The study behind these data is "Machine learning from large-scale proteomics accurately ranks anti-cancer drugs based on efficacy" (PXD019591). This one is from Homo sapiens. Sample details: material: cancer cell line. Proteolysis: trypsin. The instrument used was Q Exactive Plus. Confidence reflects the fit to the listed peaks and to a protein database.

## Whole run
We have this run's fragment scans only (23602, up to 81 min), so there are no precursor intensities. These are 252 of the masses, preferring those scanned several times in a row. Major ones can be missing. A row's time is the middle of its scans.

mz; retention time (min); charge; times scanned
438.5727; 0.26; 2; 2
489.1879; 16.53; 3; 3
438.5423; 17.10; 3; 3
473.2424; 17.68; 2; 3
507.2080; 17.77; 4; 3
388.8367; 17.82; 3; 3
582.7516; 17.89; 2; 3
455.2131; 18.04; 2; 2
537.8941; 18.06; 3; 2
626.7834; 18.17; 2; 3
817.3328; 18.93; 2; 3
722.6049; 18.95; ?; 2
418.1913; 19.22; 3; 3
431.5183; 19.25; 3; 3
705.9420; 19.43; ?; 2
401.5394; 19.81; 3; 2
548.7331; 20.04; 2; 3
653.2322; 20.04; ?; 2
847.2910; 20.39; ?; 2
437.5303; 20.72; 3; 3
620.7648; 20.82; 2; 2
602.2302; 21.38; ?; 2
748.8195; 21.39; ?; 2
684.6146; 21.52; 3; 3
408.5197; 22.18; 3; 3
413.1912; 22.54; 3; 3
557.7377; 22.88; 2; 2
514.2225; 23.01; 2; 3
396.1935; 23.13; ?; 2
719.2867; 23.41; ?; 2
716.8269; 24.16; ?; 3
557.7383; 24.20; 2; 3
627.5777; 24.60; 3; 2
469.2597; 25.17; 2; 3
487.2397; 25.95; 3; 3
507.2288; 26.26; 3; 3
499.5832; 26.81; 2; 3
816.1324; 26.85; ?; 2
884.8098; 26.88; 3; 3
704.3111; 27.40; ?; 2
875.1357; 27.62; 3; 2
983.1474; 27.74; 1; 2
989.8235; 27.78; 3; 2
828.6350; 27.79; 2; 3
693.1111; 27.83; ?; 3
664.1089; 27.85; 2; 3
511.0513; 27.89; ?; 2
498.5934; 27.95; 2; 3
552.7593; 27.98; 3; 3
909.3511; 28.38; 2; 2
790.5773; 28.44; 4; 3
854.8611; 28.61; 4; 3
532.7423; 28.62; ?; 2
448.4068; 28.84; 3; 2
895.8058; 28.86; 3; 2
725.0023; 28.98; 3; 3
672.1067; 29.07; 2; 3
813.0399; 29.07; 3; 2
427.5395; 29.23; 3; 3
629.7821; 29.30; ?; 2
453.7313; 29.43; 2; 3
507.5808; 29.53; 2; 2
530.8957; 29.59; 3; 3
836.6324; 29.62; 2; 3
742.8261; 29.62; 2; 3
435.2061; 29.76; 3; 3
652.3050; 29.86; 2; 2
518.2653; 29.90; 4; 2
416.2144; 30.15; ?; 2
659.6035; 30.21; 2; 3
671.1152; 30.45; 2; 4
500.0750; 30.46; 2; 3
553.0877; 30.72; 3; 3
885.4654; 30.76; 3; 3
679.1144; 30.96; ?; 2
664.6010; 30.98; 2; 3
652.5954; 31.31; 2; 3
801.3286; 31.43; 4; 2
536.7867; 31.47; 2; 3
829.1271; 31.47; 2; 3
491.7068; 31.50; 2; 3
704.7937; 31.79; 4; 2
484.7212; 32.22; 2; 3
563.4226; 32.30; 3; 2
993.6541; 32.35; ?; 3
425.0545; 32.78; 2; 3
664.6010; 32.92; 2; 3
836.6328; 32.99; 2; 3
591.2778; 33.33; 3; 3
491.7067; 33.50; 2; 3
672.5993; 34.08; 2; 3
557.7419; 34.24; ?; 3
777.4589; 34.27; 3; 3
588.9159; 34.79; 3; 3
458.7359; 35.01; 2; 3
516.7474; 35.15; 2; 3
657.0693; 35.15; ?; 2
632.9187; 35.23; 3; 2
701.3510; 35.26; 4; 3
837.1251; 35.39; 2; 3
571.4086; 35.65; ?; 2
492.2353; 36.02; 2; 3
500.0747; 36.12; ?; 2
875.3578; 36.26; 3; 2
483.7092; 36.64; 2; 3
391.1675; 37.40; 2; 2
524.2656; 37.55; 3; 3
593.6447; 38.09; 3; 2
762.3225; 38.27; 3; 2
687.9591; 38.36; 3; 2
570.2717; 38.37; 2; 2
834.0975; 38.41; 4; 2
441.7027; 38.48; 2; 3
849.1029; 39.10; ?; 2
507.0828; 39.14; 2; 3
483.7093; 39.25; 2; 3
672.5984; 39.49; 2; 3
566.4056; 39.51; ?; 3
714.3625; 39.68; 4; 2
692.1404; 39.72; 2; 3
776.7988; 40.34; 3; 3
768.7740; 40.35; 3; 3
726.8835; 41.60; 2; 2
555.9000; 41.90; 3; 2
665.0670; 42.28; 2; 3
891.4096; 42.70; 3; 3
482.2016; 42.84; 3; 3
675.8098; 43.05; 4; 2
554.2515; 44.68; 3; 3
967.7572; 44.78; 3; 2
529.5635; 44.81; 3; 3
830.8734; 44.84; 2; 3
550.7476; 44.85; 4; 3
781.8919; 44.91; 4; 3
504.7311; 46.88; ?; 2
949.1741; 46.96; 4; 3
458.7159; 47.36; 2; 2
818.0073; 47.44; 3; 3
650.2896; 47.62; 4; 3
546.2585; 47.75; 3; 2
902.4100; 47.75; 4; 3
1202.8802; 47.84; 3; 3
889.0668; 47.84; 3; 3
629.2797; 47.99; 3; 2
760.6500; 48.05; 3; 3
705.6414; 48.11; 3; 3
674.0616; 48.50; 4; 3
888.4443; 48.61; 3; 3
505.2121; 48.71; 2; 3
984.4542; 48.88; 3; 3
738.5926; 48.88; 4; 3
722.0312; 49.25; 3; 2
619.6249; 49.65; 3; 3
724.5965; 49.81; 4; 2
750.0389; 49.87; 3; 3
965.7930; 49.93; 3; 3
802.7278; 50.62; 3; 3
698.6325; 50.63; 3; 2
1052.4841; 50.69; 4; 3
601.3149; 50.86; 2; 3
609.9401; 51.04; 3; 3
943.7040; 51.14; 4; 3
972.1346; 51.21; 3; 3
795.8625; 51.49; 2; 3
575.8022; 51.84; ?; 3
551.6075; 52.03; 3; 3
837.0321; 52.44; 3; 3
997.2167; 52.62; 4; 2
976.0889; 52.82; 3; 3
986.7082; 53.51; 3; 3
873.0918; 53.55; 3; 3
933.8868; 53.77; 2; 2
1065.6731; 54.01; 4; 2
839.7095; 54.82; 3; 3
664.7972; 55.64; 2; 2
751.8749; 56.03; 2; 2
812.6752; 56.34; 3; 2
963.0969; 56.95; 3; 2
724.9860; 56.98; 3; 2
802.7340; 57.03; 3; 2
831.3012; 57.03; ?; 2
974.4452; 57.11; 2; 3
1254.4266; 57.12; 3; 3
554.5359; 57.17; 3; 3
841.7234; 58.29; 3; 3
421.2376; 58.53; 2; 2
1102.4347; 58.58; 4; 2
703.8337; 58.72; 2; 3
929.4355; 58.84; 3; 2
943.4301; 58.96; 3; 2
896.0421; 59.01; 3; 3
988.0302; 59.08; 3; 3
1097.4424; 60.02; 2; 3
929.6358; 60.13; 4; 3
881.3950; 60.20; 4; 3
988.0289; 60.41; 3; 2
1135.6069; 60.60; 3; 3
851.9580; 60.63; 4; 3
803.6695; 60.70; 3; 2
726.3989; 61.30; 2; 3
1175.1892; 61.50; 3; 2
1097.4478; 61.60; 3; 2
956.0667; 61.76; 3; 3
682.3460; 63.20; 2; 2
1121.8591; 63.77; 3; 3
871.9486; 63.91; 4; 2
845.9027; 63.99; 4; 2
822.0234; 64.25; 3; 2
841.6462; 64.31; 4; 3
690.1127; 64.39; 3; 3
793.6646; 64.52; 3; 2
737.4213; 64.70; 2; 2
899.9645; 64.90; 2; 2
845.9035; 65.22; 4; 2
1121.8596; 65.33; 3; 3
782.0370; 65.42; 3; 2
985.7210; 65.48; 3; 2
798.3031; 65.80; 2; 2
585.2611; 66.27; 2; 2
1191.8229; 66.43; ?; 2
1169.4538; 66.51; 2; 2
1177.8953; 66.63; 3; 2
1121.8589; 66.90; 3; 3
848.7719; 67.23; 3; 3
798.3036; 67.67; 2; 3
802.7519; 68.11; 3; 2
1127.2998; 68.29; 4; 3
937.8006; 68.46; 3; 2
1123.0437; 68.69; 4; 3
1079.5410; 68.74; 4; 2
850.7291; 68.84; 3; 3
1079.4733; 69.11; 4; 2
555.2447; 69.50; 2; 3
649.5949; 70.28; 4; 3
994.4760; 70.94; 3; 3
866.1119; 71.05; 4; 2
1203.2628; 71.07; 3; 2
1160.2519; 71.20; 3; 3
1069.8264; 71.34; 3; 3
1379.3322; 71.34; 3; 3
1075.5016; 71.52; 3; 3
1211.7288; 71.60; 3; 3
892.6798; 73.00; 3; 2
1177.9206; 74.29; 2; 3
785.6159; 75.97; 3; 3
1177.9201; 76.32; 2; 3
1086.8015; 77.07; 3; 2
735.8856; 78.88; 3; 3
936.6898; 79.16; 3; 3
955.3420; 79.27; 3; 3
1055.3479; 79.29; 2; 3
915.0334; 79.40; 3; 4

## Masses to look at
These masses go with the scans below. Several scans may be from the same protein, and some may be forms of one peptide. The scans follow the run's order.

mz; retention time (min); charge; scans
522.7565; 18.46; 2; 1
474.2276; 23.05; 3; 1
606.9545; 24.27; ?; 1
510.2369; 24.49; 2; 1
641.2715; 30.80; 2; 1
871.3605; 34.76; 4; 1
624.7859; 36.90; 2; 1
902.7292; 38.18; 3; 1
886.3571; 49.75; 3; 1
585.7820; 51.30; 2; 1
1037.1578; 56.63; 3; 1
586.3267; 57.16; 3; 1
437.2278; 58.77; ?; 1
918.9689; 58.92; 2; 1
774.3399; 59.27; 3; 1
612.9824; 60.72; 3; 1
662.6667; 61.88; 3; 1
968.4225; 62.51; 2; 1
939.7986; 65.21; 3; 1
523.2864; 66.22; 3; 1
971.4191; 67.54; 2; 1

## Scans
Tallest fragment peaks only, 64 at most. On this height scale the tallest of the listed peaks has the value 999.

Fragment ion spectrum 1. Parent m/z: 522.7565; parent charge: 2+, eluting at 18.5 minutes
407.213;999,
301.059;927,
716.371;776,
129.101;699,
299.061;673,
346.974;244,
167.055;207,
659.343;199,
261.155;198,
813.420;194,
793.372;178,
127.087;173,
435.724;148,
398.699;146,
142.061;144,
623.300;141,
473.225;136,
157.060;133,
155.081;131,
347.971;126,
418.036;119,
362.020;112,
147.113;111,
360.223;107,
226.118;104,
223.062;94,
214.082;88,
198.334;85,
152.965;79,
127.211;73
Assignments:
y1+ +K: 147.113
y2+ +N: 261.155
y3+ +V: 360.223
y6+ +GQN: 659.343
y7+ +G: 716.371
y8+ +P: 813.420
y8++: 407.213
y9++ +G: 435.724
y1-H2O+: 129.101
y8-NH3++: 398.699
b2-H2O+: 157.060
b3-H2O+: 214.082
int(GP-CO): 127.087
int(GP): 155.081
Top candidate: SSGPGGQNVNK
Match probability: 99%
Protein: Large ribosomal subunit protein mL62 (MRPL58, Q14197)

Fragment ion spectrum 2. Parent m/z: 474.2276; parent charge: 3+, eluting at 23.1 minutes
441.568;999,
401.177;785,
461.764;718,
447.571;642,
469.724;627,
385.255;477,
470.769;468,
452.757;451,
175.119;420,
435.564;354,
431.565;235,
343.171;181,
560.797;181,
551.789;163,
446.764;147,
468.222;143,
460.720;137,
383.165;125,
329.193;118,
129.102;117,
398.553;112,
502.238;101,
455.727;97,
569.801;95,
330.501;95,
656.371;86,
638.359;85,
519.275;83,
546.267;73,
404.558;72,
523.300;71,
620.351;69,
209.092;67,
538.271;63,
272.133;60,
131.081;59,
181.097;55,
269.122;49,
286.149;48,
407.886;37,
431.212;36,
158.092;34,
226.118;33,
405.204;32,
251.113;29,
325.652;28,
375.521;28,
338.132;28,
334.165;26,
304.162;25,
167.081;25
Assignments:
y1+ +R: 175.119
y3+ +PI: 385.255
y10+++: 431.212
b2+ +ER: 286.149
b3+ +D: 401.177
b5++ +QR: 343.171
y1-NH3+: 158.092
y6-H3PO4+: 638.359
y8-H3PO4++: 461.764
y8-NH3++: 502.238
y9-H3PO4++: 519.275
b2-NH3+: 269.122
b3-H2O+: 383.165
b5-H2O++: 334.165
b8-H3PO4++: 469.724
precursor-H3PO4+++: 441.568
precursor-H2O+++: 468.222
int(RD): 272.133
Top candidate: ERDQRPSS(+79.97)PIR
Match probability: 95%
Protein: Zinc finger CCCH domain-containing protein 13 (ZC3H13, Q5T200)

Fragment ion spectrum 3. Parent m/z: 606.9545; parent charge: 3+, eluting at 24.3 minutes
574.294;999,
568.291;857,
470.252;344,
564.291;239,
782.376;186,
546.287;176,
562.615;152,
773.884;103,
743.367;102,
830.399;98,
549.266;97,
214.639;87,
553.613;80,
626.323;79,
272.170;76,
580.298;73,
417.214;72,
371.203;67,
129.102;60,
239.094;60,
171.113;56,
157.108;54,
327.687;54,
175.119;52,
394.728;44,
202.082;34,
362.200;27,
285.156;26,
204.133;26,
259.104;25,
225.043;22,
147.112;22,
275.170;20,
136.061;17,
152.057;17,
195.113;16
Assignments:
y1+ +R: 175.119
y2+ +P: 272.170
y3++ +R: 214.639
y5++ +PE: 327.687
y6++ +S: 371.203
y8++ +PT: 470.252
b6+: 626.323
y1-H2O+: 157.108
y6-H2O++: 362.200
b8-H3PO4+: 782.376
b15-H3PO4++: 773.884
precursor-H3PO4+++: 574.294
Top candidate: RPAEATSS(+79.97)PTSPERPR
Match probability: 80%
Lower-ranked matches: RPAEATS(+79.97)SPTSPERPR - 10%
Too few site-determining ions to place the modification firmly.
Protein: Multiple myeloma tumor-associated protein 2 (MMTAG2, Q9BU76)

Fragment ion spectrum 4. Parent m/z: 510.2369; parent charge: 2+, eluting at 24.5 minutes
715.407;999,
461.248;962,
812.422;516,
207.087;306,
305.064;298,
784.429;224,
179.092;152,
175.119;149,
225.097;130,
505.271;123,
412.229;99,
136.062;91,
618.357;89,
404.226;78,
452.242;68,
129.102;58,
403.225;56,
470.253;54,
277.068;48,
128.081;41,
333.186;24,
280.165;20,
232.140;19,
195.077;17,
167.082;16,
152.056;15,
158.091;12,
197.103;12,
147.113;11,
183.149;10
Assignments:
y1+ +R: 175.119
y3+ +SA: 333.186
y4+ +A: 404.226
y5+ +T: 505.271
y6+ +L: 618.357
y7+ +P: 715.407
b2+ +HS(+79.97): 305.064
y1-NH3+: 158.091
y8-H3PO4+: 784.429
b2-H3PO4+: 207.087
a2+: 277.068
precursor-H3PO4++: 461.248
Top candidate: HS(+79.97)PLTASAR
Match probability: 99%
Protein: Histone-lysine N-methyltransferase, H3 lysine-79 specific (DOT1L, Q8TEK3)

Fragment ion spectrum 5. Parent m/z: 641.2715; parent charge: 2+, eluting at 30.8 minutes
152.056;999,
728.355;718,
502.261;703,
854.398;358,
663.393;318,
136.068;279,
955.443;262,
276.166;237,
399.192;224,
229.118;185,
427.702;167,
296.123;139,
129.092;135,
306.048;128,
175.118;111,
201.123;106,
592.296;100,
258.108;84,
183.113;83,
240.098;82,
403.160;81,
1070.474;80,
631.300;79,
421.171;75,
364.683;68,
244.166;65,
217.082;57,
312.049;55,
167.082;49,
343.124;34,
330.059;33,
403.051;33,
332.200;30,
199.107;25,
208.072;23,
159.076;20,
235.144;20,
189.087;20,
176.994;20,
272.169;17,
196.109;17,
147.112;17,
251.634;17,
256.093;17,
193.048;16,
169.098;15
Assignments:
y1+ +R: 175.118
y2+ +T: 276.166
y4+ +PE: 502.261
y5+ +E: 631.300
y6+ +P: 728.355
y6++: 364.683
b2+ +LD: 229.118
y7-H3PO4++: 399.192
y8-H3PO4+: 854.398
y8-H3PO4++: 427.702
y9-H3PO4+: 955.443
y10-H3PO4+: 1070.474
a2+: 201.123
int(TG): 159.076
int(DT-CO): 189.087
int(DT): 217.082
Top candidate: LDTGS(+79.97)PEPETR
Match probability: 99%
Protein: Little elongation complex subunit 1 (ICE1, Q9Y2F5)

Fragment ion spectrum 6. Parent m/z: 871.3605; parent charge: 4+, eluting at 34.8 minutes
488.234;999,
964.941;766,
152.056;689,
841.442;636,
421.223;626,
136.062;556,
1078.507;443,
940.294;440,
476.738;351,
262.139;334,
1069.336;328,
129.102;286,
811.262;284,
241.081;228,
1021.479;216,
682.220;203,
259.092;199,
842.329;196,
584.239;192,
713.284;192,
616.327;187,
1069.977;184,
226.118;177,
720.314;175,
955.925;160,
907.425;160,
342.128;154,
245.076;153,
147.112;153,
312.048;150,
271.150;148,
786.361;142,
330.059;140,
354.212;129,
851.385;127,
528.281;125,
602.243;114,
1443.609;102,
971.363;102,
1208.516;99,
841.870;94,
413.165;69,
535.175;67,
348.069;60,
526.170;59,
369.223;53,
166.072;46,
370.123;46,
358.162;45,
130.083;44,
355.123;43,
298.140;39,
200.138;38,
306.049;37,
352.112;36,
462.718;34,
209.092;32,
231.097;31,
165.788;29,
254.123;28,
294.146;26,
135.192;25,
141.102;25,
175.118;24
Assignments:
y1+ +K: 147.112
y2+ +D: 262.139
y4+ +PE: 488.234
y5+ +K: 616.327
y7+ +PQ: 841.442
y7++: 421.223
y12+: 1443.609
y13++ +K: 786.361
y15++ +LE: 907.425
y16++ +D: 964.941
y17++ +I: 1021.479
y18++ +N: 1078.507
b2+ +NR: 271.150
b5+ +S(+79.97)ED: 682.220
b6+ +E: 811.262
b7+ +E: 940.294
b8+ +E: 1069.336
b8++: 535.175
y1-H2O+: 129.102
y8-H2O++: 476.738
y14-H2O++: 841.870
y16-H2O++: 955.925
y18-NH3++: 1069.977
b2-NH3+: 254.123
b5-H3PO4+: 584.239
b6-H3PO4+: 713.284
b7-H3PO4+: 842.329
b8-H3PO4+: 971.363
b8-H2O++: 526.170
int(PQ): 226.118
int(EE-CO): 231.097
int(EE-H2O): 241.081
int(ED): 245.076
int(EE): 259.092
int(DEP): 342.128
int(PQK): 354.212
int(DLE): 358.162
Top candidate: NRS(+79.97)EDEEEEENIDLEKNDEDEPQKPEDK
Match probability: 99%
Protein: Iroquois-class homeodomain protein IRX-5 (IRX5, P78411)

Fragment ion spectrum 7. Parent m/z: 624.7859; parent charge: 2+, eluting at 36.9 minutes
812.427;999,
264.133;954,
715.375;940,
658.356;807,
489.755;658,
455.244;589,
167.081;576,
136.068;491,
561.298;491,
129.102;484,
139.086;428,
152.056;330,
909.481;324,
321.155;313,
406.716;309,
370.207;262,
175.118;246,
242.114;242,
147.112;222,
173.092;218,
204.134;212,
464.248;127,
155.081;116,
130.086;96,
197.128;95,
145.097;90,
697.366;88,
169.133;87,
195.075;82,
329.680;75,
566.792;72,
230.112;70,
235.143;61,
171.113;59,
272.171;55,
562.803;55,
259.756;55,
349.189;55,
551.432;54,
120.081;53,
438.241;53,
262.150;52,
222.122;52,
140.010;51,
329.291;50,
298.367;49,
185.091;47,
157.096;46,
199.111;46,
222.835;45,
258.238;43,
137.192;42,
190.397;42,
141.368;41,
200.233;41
Assignments:
y1+ +K: 147.112
y2+ +G: 204.134
y4+ +PY: 464.248
y5+ +P: 561.298
y6+ +P: 658.356
y6++: 329.680
y7+ +G: 715.375
y8+ +P: 812.427
y8++: 406.716
y9+ +P: 909.481
y9++: 455.244
b2+ +TA: 173.092
y1-H2O+: 129.102
y1-NH3+: 130.086
y10-H3PO4++: 489.755
b2-H2O+: 155.081
b3-H3PO4+: 242.114
a2+: 145.097
Top candidate: TAS(+79.97)PPGPPPYGK
Match probability: 99%
Protein: Atrophin-1 (ATN1, P54259)

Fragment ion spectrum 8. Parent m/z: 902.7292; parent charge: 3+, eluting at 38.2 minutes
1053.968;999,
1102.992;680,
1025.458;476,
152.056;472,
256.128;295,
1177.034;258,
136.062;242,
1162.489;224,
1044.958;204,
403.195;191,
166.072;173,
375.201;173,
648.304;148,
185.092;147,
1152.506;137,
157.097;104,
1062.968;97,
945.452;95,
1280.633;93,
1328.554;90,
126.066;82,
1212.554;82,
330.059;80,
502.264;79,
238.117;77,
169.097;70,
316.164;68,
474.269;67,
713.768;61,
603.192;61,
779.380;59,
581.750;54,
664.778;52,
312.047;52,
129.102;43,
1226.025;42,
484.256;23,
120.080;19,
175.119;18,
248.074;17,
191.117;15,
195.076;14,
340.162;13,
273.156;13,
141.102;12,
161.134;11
Assignments:
y1+ +R: 175.119
y7+: 648.304
y11+: 1162.489
y11++: 581.750
y13++ +PS(+79.97): 713.768
y23++: 1226.025
b2+ +SP: 185.092
b3+ +A: 256.128
b4+ +F: 403.195
b5+ +V: 502.264
b13+: 1280.633
y13-H3PO4+: 1328.554
y13-H3PO4++: 664.778
y20-H3PO4++: 1025.458
y21-H3PO4++: 1053.968
y23-H3PO4++: 1177.034
y24-H3PO4++: 1212.554
b3-H2O+: 238.117
b5-H2O+: 484.256
a2+: 157.097
a4+: 375.201
a5+: 474.269
int(PA-CO): 141.102
int(PA): 169.097
int(PAF): 316.164
immonium F: 120.080
Top candidate: SPAFVGPGRPGEQPS(+79.97)PC(+57.02)QEGSQGGSR
Match probability: 90%
Protein: Protein capicua homolog (CIC, Q96RK0)

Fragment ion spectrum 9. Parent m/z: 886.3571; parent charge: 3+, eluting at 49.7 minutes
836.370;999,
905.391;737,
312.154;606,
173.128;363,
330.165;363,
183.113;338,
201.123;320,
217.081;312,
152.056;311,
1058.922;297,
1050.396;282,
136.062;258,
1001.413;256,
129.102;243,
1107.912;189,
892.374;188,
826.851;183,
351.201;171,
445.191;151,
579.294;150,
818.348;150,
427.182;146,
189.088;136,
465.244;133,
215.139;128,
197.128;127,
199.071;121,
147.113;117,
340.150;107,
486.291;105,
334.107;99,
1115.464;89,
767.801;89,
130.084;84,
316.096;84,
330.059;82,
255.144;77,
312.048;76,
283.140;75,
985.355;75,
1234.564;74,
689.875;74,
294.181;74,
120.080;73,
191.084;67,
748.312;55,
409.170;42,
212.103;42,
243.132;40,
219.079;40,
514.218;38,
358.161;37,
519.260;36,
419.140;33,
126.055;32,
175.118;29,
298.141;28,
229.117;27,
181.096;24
Assignments:
y1+ +K: 147.113
y2+ +F: 294.181
y3+ +G: 351.201
y4+ +N: 465.244
y7+ +PC(+57.02)N: 836.370
y13++: 767.801
y18++: 1050.396
y19++ +D: 1107.912
b2+ +IS: 201.123
b3+ +E: 330.165
y1-H2O+: 129.102
y1-NH3+: 130.084
y8-H3PO4+: 905.391
y8-H2O+: 985.355
y11-H3PO4+: 1234.564
y15-H3PO4++: 826.851
y16-H3PO4++: 892.374
y18-H3PO4++: 1001.413
y19-H3PO4++: 1058.922
y20-H3PO4++: 1115.464
b2-H2O+: 183.113
b3-H2O+: 312.154
a2+: 173.128
int(SE-CO): 189.088
int(SM-CO): 191.084
int(SE-H2O): 199.071
int(EL-CO): 215.139
int(SE): 217.081
int(SM): 219.079
int(LD): 229.117
int(EL): 243.132
int(DSM-H2O): 316.096
int(DSM): 334.107
int(ELD-H2O): 340.150
int(ELD): 358.161
int(SESD): 419.140
int(SELD): 445.191
immonium F: 120.080
Top candidate: ISELDSMMSESDNSKS(+79.97)PC(+57.02)NNGFK
Match probability: 98%
Protein: ORC ubiquitin ligase 1 (OBI1, Q5W0B1)

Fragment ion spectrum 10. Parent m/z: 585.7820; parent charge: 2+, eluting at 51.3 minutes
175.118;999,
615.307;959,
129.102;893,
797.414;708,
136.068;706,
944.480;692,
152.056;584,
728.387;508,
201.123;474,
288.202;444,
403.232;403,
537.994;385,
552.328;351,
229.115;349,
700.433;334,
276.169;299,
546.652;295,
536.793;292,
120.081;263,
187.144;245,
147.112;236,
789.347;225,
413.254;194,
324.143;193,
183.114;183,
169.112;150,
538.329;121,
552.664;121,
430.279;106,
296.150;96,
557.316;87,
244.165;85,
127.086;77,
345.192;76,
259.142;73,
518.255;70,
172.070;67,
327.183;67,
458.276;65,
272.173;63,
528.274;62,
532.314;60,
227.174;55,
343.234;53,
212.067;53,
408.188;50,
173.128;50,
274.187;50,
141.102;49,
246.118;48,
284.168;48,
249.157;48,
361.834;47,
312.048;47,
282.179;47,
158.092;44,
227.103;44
Assignments:
y1+ +R: 175.118
y3+ +LD: 403.232
y4+ +D: 518.255
y5+ +P: 615.307
y6+ +I: 728.387
b2+ +KF: 276.169
y1-NH3+: 158.092
y7-H3PO4+: 797.414
y8-H3PO4+: 944.480
b2-NH3+: 259.142
b3-H3PO4+: 345.192
b4-H3PO4+: 458.276
precursor-H3PO4++: 536.793
int(DL-CO): 201.123
int(DL): 229.115
immonium F: 120.081
Top candidate: KFS(+79.97)IPDLDR
Match probability: 99%
Protein: Protein DPCD (DPCD, Q9BVM2)

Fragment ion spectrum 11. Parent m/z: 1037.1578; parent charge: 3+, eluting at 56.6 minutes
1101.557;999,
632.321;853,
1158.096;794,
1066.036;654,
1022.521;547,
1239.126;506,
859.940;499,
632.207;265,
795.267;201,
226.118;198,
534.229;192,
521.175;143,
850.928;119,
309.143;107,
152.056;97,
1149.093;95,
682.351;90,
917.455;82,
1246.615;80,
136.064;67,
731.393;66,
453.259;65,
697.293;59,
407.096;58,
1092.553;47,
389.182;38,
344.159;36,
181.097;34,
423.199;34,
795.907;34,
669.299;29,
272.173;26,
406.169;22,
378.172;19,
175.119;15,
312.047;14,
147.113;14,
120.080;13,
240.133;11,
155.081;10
Assignments:
y1+ +R: 175.119
y2+ +P: 272.173
y8++: 453.259
y11++ +PC(+57.02)T: 632.321
y13++ +VV: 731.393
y14++ +E: 795.907
y15++ +Q: 859.940
y16++ +D: 917.455
y18++ +PL: 1022.521
y19++ +S: 1066.036
y20++ +A: 1101.557
y21++ +L: 1158.096
b3+ +(-17.03)-QNT(+79.97): 407.096
b5+ +PQ: 632.207
b6+ +Y: 795.267
y11-NH3+: 1246.615
y15-H2O++: 850.928
y20-H2O++: 1092.553
y21-H2O++: 1149.093
b4-H3PO4+: 406.169
b5-H3PO4+: 534.229
b6-H3PO4+: 697.293
int(PQ): 226.118
int(PQY): 389.182
int(TPSH): 423.199
int(NT(+79.97)PQ): 521.175
Top candidate: (-17.03)-QNT(+79.97)PQYLASPLDQEVVPC(+57.02)TPSHVGRPR
Match probability: 99%
Protein: Histone-lysine N-methyltransferase, H3 lysine-79 specific (DOT1L, Q8TEK3)

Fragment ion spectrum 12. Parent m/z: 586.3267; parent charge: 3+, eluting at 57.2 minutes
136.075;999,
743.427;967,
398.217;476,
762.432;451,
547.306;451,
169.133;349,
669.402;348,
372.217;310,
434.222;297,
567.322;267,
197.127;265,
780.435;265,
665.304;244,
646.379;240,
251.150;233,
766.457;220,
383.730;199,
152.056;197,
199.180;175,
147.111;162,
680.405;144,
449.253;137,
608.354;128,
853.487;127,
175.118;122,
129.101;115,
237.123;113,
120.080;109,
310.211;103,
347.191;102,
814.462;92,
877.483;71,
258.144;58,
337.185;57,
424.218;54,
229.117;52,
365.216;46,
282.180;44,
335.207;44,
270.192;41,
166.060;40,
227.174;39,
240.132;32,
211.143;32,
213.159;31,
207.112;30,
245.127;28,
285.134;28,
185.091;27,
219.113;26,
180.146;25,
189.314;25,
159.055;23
Assignments:
y1+ +K: 147.111
y3+ +AE: 347.191
y4+ +S: 434.222
y5+ +I: 547.306
y6+ +V: 646.379
y7+ +P: 743.427
y7++: 372.217
y8+ +A: 814.462
b2+ +IH: 251.150
b3+ +F: 398.217
b5+ +PL: 608.354
b7+ +AT: 780.435
y1-H2O+: 129.101
y2-H2O+: 258.144
b7-H2O+: 762.432
int(PV-CO): 169.133
int(PV): 197.127
int(PL): 211.143
int(VI): 213.159
int(FP): 245.127
int(PLA): 282.180
int(HF): 285.134
int(PVI): 310.211
immonium F: 120.080
immonium Y: 136.075
Top candidate: IHFPLATYAPVISAEK
Match probability: 99%
Protein: Tubulin alpha-1B chain (TUBA1B, P68363) (or a close relative)

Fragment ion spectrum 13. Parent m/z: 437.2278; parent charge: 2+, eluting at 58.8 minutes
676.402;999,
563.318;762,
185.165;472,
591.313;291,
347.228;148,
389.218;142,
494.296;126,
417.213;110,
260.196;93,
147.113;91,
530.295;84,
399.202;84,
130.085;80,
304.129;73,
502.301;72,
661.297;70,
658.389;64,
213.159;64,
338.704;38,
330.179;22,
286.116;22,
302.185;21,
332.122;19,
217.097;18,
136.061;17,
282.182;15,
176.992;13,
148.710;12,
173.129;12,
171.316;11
Assignments:
y1+ +K: 147.113
y2+ +L: 260.196
y3+ +S: 347.228
y4+ +F: 494.296
y5+ +S(+79.97): 661.297
b2+ +VL: 213.159
y1-NH3+: 130.085
y5-H3PO4+: 563.318
y6-H3PO4+: 676.402
y6-H3PO4++: 338.704
b3-H3PO4+: 282.182
a2+: 185.165
Top candidate: VLS(+79.97)FSLK
Match probability: 99%
Protein: 2'-5'-oligoadenylate synthase 2 (OAS2, P29728)

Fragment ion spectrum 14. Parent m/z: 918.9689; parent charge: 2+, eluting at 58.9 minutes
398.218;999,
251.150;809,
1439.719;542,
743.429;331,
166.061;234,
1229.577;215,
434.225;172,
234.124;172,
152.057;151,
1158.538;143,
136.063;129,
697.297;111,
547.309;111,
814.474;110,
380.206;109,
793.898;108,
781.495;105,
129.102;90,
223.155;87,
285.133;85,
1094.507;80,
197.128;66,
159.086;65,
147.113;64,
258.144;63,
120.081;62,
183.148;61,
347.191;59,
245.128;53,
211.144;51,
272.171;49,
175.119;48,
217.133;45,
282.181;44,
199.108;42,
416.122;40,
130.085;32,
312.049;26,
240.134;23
Compared with scan 12, the neutral mass is about 79.96 Da heavier. Shared peaks include scan 12's b2+, b3+, y1+, y3+, y4+, y5+, y7+ and y8+.
Assignments:
y1+ +K: 147.113
y3+ +AE: 347.191
y4+ +S: 434.225
y5+ +I: 547.309
y7+ +PV: 743.429
y8+ +A: 814.474
y10+ +TY(+79.97): 1158.538
y11+ +A: 1229.577
y13+ +PL: 1439.719
y14++ +F: 793.898
b2+ +IH: 251.150
b3+ +F: 398.218
b9+: 1094.507
y1-H2O+: 129.102
y1-NH3+: 130.085
y2-H2O+: 258.144
b3-H2O+: 380.206
a2+: 223.155
int(PL-CO): 183.148
int(PV): 197.128
int(PL): 211.144
int(FP-CO): 217.133
int(FP): 245.128
int(PLA): 282.181
int(HF): 285.133
int(ATY(+79.97)): 416.122
int(PLATY(+79.97)A): 697.297
immonium F: 120.081
Top candidate: IHFPLATY(+79.97)APVISAEK
Match probability: 99%
Protein: Tubulin alpha-1B chain (TUBA1B, P68363) (or a close relative)

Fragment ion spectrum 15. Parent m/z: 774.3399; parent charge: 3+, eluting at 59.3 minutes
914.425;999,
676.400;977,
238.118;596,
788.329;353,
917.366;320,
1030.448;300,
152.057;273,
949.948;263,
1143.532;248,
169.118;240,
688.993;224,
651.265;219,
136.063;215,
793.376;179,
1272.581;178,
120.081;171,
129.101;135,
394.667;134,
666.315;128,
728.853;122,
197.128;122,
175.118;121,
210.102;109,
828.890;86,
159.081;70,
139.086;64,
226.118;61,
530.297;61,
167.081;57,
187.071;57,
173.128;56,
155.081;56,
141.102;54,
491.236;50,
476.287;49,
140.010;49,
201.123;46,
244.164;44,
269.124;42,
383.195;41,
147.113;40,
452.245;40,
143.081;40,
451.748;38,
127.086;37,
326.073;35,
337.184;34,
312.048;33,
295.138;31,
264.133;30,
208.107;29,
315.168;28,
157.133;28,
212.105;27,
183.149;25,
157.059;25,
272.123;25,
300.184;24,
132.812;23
Assignments:
y1+ +R: 175.118
y4+ +GVC(+57.02): 491.236
y5+ +C(+57.02): 651.265
y6+ +H: 788.329
y6++: 394.667
y7+ +E: 917.366
y8+ +L: 1030.448
y9+ +L: 1143.532
y10+ +E: 1272.581
y12++ +AL: 728.853
y13++ +E: 793.376
y14++ +A: 828.890
y17++ +GGG: 914.425
y18++ +A: 949.948
b3+ +ASS(+79.97): 326.073
int(PAG): 226.118
int(AEA): 272.123
Top candidate: ASS(+79.97)PAGGGAEALELLEHC(+57.02)GVC(+57.02)R
Match probability: 60%
Lower-ranked matches: AS(+79.97)SPAGGGAEALELLEHC(+57.02)GVC(+57.02)R - 35%
Too few site-determining ions to place the modification firmly.
Protein: Transcription intermediary factor 1-beta (TRIM28, Q13263)

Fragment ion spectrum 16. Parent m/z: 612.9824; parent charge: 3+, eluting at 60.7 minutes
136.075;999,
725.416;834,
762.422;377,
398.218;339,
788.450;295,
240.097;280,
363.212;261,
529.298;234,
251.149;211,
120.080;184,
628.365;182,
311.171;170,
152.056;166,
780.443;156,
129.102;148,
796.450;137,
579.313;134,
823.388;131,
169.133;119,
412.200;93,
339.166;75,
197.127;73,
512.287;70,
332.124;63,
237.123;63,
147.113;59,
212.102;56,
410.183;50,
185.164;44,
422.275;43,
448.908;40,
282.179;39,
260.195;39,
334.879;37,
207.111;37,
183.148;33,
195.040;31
The same neutral mass as scan 14, at another charge, but 2 min later. A modification may sit on another residue here, which would move the fragments between the two sites. Recurring here: that scan's b2+, b3+ and y1+.
Assignments:
y1+ +K: 147.113
y7+: 823.388
y7++: 412.200
b2+ +IH: 251.149
b3+ +F: 398.218
b7+: 780.443
y1-H2O+: 129.102
y5-H3PO4+: 529.298
y6-H3PO4+: 628.365
y7-H3PO4+: 725.416
y7-H3PO4++: 363.212
y8-H3PO4+: 796.450
b7-H2O+: 762.422
int(PV-CO): 169.133
int(PV): 197.127
int(PLA): 282.179
immonium F: 120.080
immonium Y: 136.075
Top candidate: IHFPLATYAPVIS(+79.97)AEK
Match probability: 99%
Protein: Tubulin alpha-1B chain (TUBA1B, P68363) (or a close relative)

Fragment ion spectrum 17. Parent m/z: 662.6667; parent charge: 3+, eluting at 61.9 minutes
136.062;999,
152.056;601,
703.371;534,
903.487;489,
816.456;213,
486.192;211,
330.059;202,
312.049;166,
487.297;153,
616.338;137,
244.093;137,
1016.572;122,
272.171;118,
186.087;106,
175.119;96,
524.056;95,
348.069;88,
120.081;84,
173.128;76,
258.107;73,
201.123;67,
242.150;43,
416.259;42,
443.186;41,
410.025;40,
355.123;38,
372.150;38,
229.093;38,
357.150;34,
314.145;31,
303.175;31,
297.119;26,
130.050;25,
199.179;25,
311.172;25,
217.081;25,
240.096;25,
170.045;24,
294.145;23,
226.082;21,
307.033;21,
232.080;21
Assignments:
y1+ +R: 175.119
y2+ +Q: 303.175
y3+ +L: 416.259
y4+ +A: 487.297
y5+ +E: 616.338
y6+ +S: 703.371
y7+ +L: 816.456
y8+ +S: 903.487
y9+ +L: 1016.572
b2+ +(+43.01)-GQ: 229.093
b3+ +Q: 357.150
b4+ +E: 486.192
int(QDQ): 372.150
Top candidate: (+43.01)-GQQEIQDQLSLSEALQR
Match probability: 55%
Protein: Interferon-induced GTP-binding protein Mx1 (MX1, P20591), if the peptide is right

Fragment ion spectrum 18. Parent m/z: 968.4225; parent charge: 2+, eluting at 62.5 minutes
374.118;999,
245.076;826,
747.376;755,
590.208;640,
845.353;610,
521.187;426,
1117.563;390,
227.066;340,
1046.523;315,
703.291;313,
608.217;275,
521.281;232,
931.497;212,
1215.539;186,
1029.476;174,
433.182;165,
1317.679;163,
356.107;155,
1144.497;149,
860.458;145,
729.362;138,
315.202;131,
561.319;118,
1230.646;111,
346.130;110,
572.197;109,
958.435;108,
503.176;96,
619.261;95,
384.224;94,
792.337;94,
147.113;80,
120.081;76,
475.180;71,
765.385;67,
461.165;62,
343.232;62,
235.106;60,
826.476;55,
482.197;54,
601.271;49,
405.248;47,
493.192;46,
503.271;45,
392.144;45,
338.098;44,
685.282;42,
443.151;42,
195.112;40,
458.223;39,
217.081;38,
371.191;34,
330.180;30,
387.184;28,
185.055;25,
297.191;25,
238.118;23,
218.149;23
Assignments:
y1+ +K: 147.113
y2+ +A: 218.149
y3+ +P: 315.202
y4+ +S(+79.97): 482.197
y5+ +H: 619.261
y7+ +PE: 845.353
y8+ +L: 958.435
y9+ +A: 1029.476
y10+ +D: 1144.497
y11+ +A: 1215.539
b2+ +(+42.01)-SD: 245.076
b3+ +E: 374.118
b4+ +F: 521.187
b5+ +S: 608.217
b7+ +LA: 792.337
y3-H2O+: 297.191
y4-H3PO4+: 384.224
y5-H3PO4+: 521.281
y7-H3PO4+: 747.376
y8-H3PO4+: 860.458
y9-H3PO4+: 931.497
y10-H3PO4+: 1046.523
y11-H3PO4+: 1117.563
y12-H3PO4+: 1230.646
y13-H3PO4+: 1317.679
b2-H2O+: 227.066
b3-H2O+: 356.107
b4-H2O+: 503.176
b5-H2O+: 590.208
b6-H2O+: 703.291
a2+: 217.081
a4+: 493.192
int(FS): 235.106
int(LADA): 371.191
int(SLAD): 387.184
int(DEF): 392.144
immonium F: 120.081
Top candidate: (+42.01)-SDEFSLADALPEHS(+79.97)PAK
Match probability: 99%
Protein: MAPK-interacting and spindle-stabilizing protein-like (MAPK1IP1L, Q8NDC0)

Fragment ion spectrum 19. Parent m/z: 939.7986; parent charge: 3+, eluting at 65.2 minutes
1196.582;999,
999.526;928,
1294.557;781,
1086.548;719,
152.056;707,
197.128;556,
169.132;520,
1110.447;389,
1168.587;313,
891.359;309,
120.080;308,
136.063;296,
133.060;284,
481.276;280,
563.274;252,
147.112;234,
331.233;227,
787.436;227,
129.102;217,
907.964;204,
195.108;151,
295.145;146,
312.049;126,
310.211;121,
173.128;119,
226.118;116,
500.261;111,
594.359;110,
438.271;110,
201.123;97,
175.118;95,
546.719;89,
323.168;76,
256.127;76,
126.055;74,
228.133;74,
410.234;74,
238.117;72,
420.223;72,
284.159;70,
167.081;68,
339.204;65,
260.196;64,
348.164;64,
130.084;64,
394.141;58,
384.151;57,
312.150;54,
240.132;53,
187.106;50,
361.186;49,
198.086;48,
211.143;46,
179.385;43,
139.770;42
Assignments:
y1+ +K: 147.112
y2+ +L: 260.196
y3+ +A: 331.233
y7+: 787.436
y9+ +PD: 999.526
y9++: 500.261
y10+ +S: 1086.548
b9+: 1110.447
b11+ +LA: 1294.557
y1-H2O+: 129.102
y1-NH3+: 130.084
b9-H2O++: 546.719
b10-H3PO4++: 563.274
b11-H3PO4+: 1196.582
int(PV-CO): 169.132
int(PV): 197.128
int(NL): 228.133
int(PVL): 310.211
int(PDGN): 384.151
int(PVLQ): 438.271
Top candidate: S(+79.97)VDRLDETNLAPVLQSPDGNWVALK
Match probability: 50%
Lower-ranked matches: SVDRLDET(+79.97)NLAPVLQSPDGNWVALK - 40%
Too few site-determining ions to place the modification firmly.
Protein: Rab effector MyRIP (MYRIP, Q8NFW9)

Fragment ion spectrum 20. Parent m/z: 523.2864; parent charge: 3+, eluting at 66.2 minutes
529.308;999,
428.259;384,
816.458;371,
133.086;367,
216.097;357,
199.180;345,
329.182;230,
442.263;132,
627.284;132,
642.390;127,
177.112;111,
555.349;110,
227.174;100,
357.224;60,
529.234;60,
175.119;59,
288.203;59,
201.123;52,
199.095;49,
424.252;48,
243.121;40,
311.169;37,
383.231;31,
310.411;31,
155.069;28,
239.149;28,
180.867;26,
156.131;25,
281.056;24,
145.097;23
Assignments:
y1+ +R: 175.119
y2+ +L: 288.203
y5+ +TAS(+79.97): 627.284
b2+ +LI: 227.174
b4+ +SQ: 442.263
b5+ +I: 555.349
y3-H3PO4+: 357.224
y4-H3PO4+: 428.259
y5-H3PO4+: 529.308
y6-H3PO4+: 642.390
y8-H3PO4+: 816.458
b4-H2O+: 424.252
a2+: 199.180
int(IS): 201.123
int(SQ): 216.097
int(ISQ-H2O): 311.169
int(ISQ): 329.182
Top candidate: LISQIVSSITAS(+79.97)LR
Match probability: 99%
Protein: Tubulin alpha-1B chain (TUBA1B, P68363) (or a close relative)

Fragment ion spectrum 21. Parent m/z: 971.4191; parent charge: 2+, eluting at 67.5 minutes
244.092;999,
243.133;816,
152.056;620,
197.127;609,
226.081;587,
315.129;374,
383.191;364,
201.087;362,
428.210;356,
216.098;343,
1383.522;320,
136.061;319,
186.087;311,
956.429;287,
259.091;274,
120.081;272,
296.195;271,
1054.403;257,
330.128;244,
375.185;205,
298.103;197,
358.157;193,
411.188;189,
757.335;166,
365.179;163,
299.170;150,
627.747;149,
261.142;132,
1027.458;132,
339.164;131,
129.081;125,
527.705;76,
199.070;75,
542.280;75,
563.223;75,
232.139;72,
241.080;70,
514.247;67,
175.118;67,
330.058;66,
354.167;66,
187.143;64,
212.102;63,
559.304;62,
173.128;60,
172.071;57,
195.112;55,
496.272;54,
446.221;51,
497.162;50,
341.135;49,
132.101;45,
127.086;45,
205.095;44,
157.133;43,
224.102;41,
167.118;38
Assignments:
y1+ +I: 132.101
y2+ +E: 261.142
y3+ +N: 375.185
y4+ +A: 446.221
y5+ +L: 559.304
b10+: 1054.403
b13+ +AEE: 1383.522
y2-H2O+: 243.133
y3-NH3+: 358.157
y4-H2O+: 428.210
y5-NH3+: 542.280
b2-H3PO4+: 197.127
b3-H3PO4+: 296.195
b10-H3PO4+: 956.429
b11-H3PO4+: 1027.458
int(LAN): 299.170
int(ANE): 315.129
int(EAE): 330.128
Top candidate: IT(+79.97)VNGDSSAEAEELANEI
Match probability: 90%
Protein: N-alpha-acetyltransferase 15, NatA auxiliary subunit (NAA15, Q9BXJ9)

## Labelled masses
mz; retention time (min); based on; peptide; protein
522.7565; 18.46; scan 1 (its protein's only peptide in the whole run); SSGPGGQNVNK; MRPL58 (rests on one peptide)
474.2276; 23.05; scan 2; ERDQRPSS(+79.97)PIR; ZC3H13
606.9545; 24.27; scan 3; RPAEATSS(+79.97)PTSPERPR (site uncertain); MMTAG2
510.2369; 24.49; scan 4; HS(+79.97)PLTASAR; DOT1L
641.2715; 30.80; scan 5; LDTGS(+79.97)PEPETR; ICE1
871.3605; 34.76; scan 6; NRS(+79.97)EDEEEEENIDLEKNDEDEPQKPEDK; IRX5
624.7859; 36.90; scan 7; TAS(+79.97)PPGPPPYGK; ATN1
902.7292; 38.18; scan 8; SPAFVGPGRPGEQPS(+79.97)PC(+57.02)QEGSQGGSR; CIC
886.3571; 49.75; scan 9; ISELDSMMSESDNSKS(+79.97)PC(+57.02)NNGFK; OBI1
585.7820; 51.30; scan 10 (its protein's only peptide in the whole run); KFS(+79.97)IPDLDR; DPCD (rests on one peptide)
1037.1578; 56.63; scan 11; (-17.03)-QNT(+79.97)PQYLASPLDQEVVPC(+57.02)TPSHVGRPR; DOT1L
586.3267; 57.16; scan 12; IHFPLATYAPVISAEK; TUBA1B (or a close relative)
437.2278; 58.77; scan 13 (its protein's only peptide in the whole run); VLS(+79.97)FSLK; OAS2 (rests on one peptide)
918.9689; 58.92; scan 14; IHFPLATY(+79.97)APVISAEK; TUBA1B (or a close relative)
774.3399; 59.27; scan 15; ASS(+79.97)PAGGGAEALELLEHC(+57.02)GVC(+57.02)R (site uncertain); TRIM28
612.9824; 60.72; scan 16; IHFPLATYAPVIS(+79.97)AEK; TUBA1B (or a close relative)
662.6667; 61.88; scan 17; (+43.01)-GQQEIQDQLSLSEALQR (uncertain); MX1, if the peptide is right
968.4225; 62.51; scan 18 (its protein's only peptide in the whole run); (+42.01)-SDEFSLADALPEHS(+79.97)PAK; MAPK1IP1L (rests on one peptide)
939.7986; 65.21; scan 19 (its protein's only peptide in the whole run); S(+79.97)VDRLDETNLAPVLQSPDGNWVALK (site uncertain); MYRIP (rests on one peptide)
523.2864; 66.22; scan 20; LISQIVSSITAS(+79.97)LR; TUBA1B (or a close relative)
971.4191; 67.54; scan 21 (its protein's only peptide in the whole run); IT(+79.97)VNGDSSAEAEELANEI; NAA15 (rests on one peptide)

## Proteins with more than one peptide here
- Scans 4 and 11: 2 peptides of Histone-lysine N-methyltransferase, H3 lysine-79 specific (DOT1L, Q8TEK3). These scans cover residues 733-759 and 1064-1072 of its 1537 residues.
- Scans 12, 14, 16 and 20: 2 peptides of Tubulin alpha-1B chain (TUBA1B, P68363). These scans cover residues 230-243 and 265-280 of its 451 residues. Each could also come from a close relative.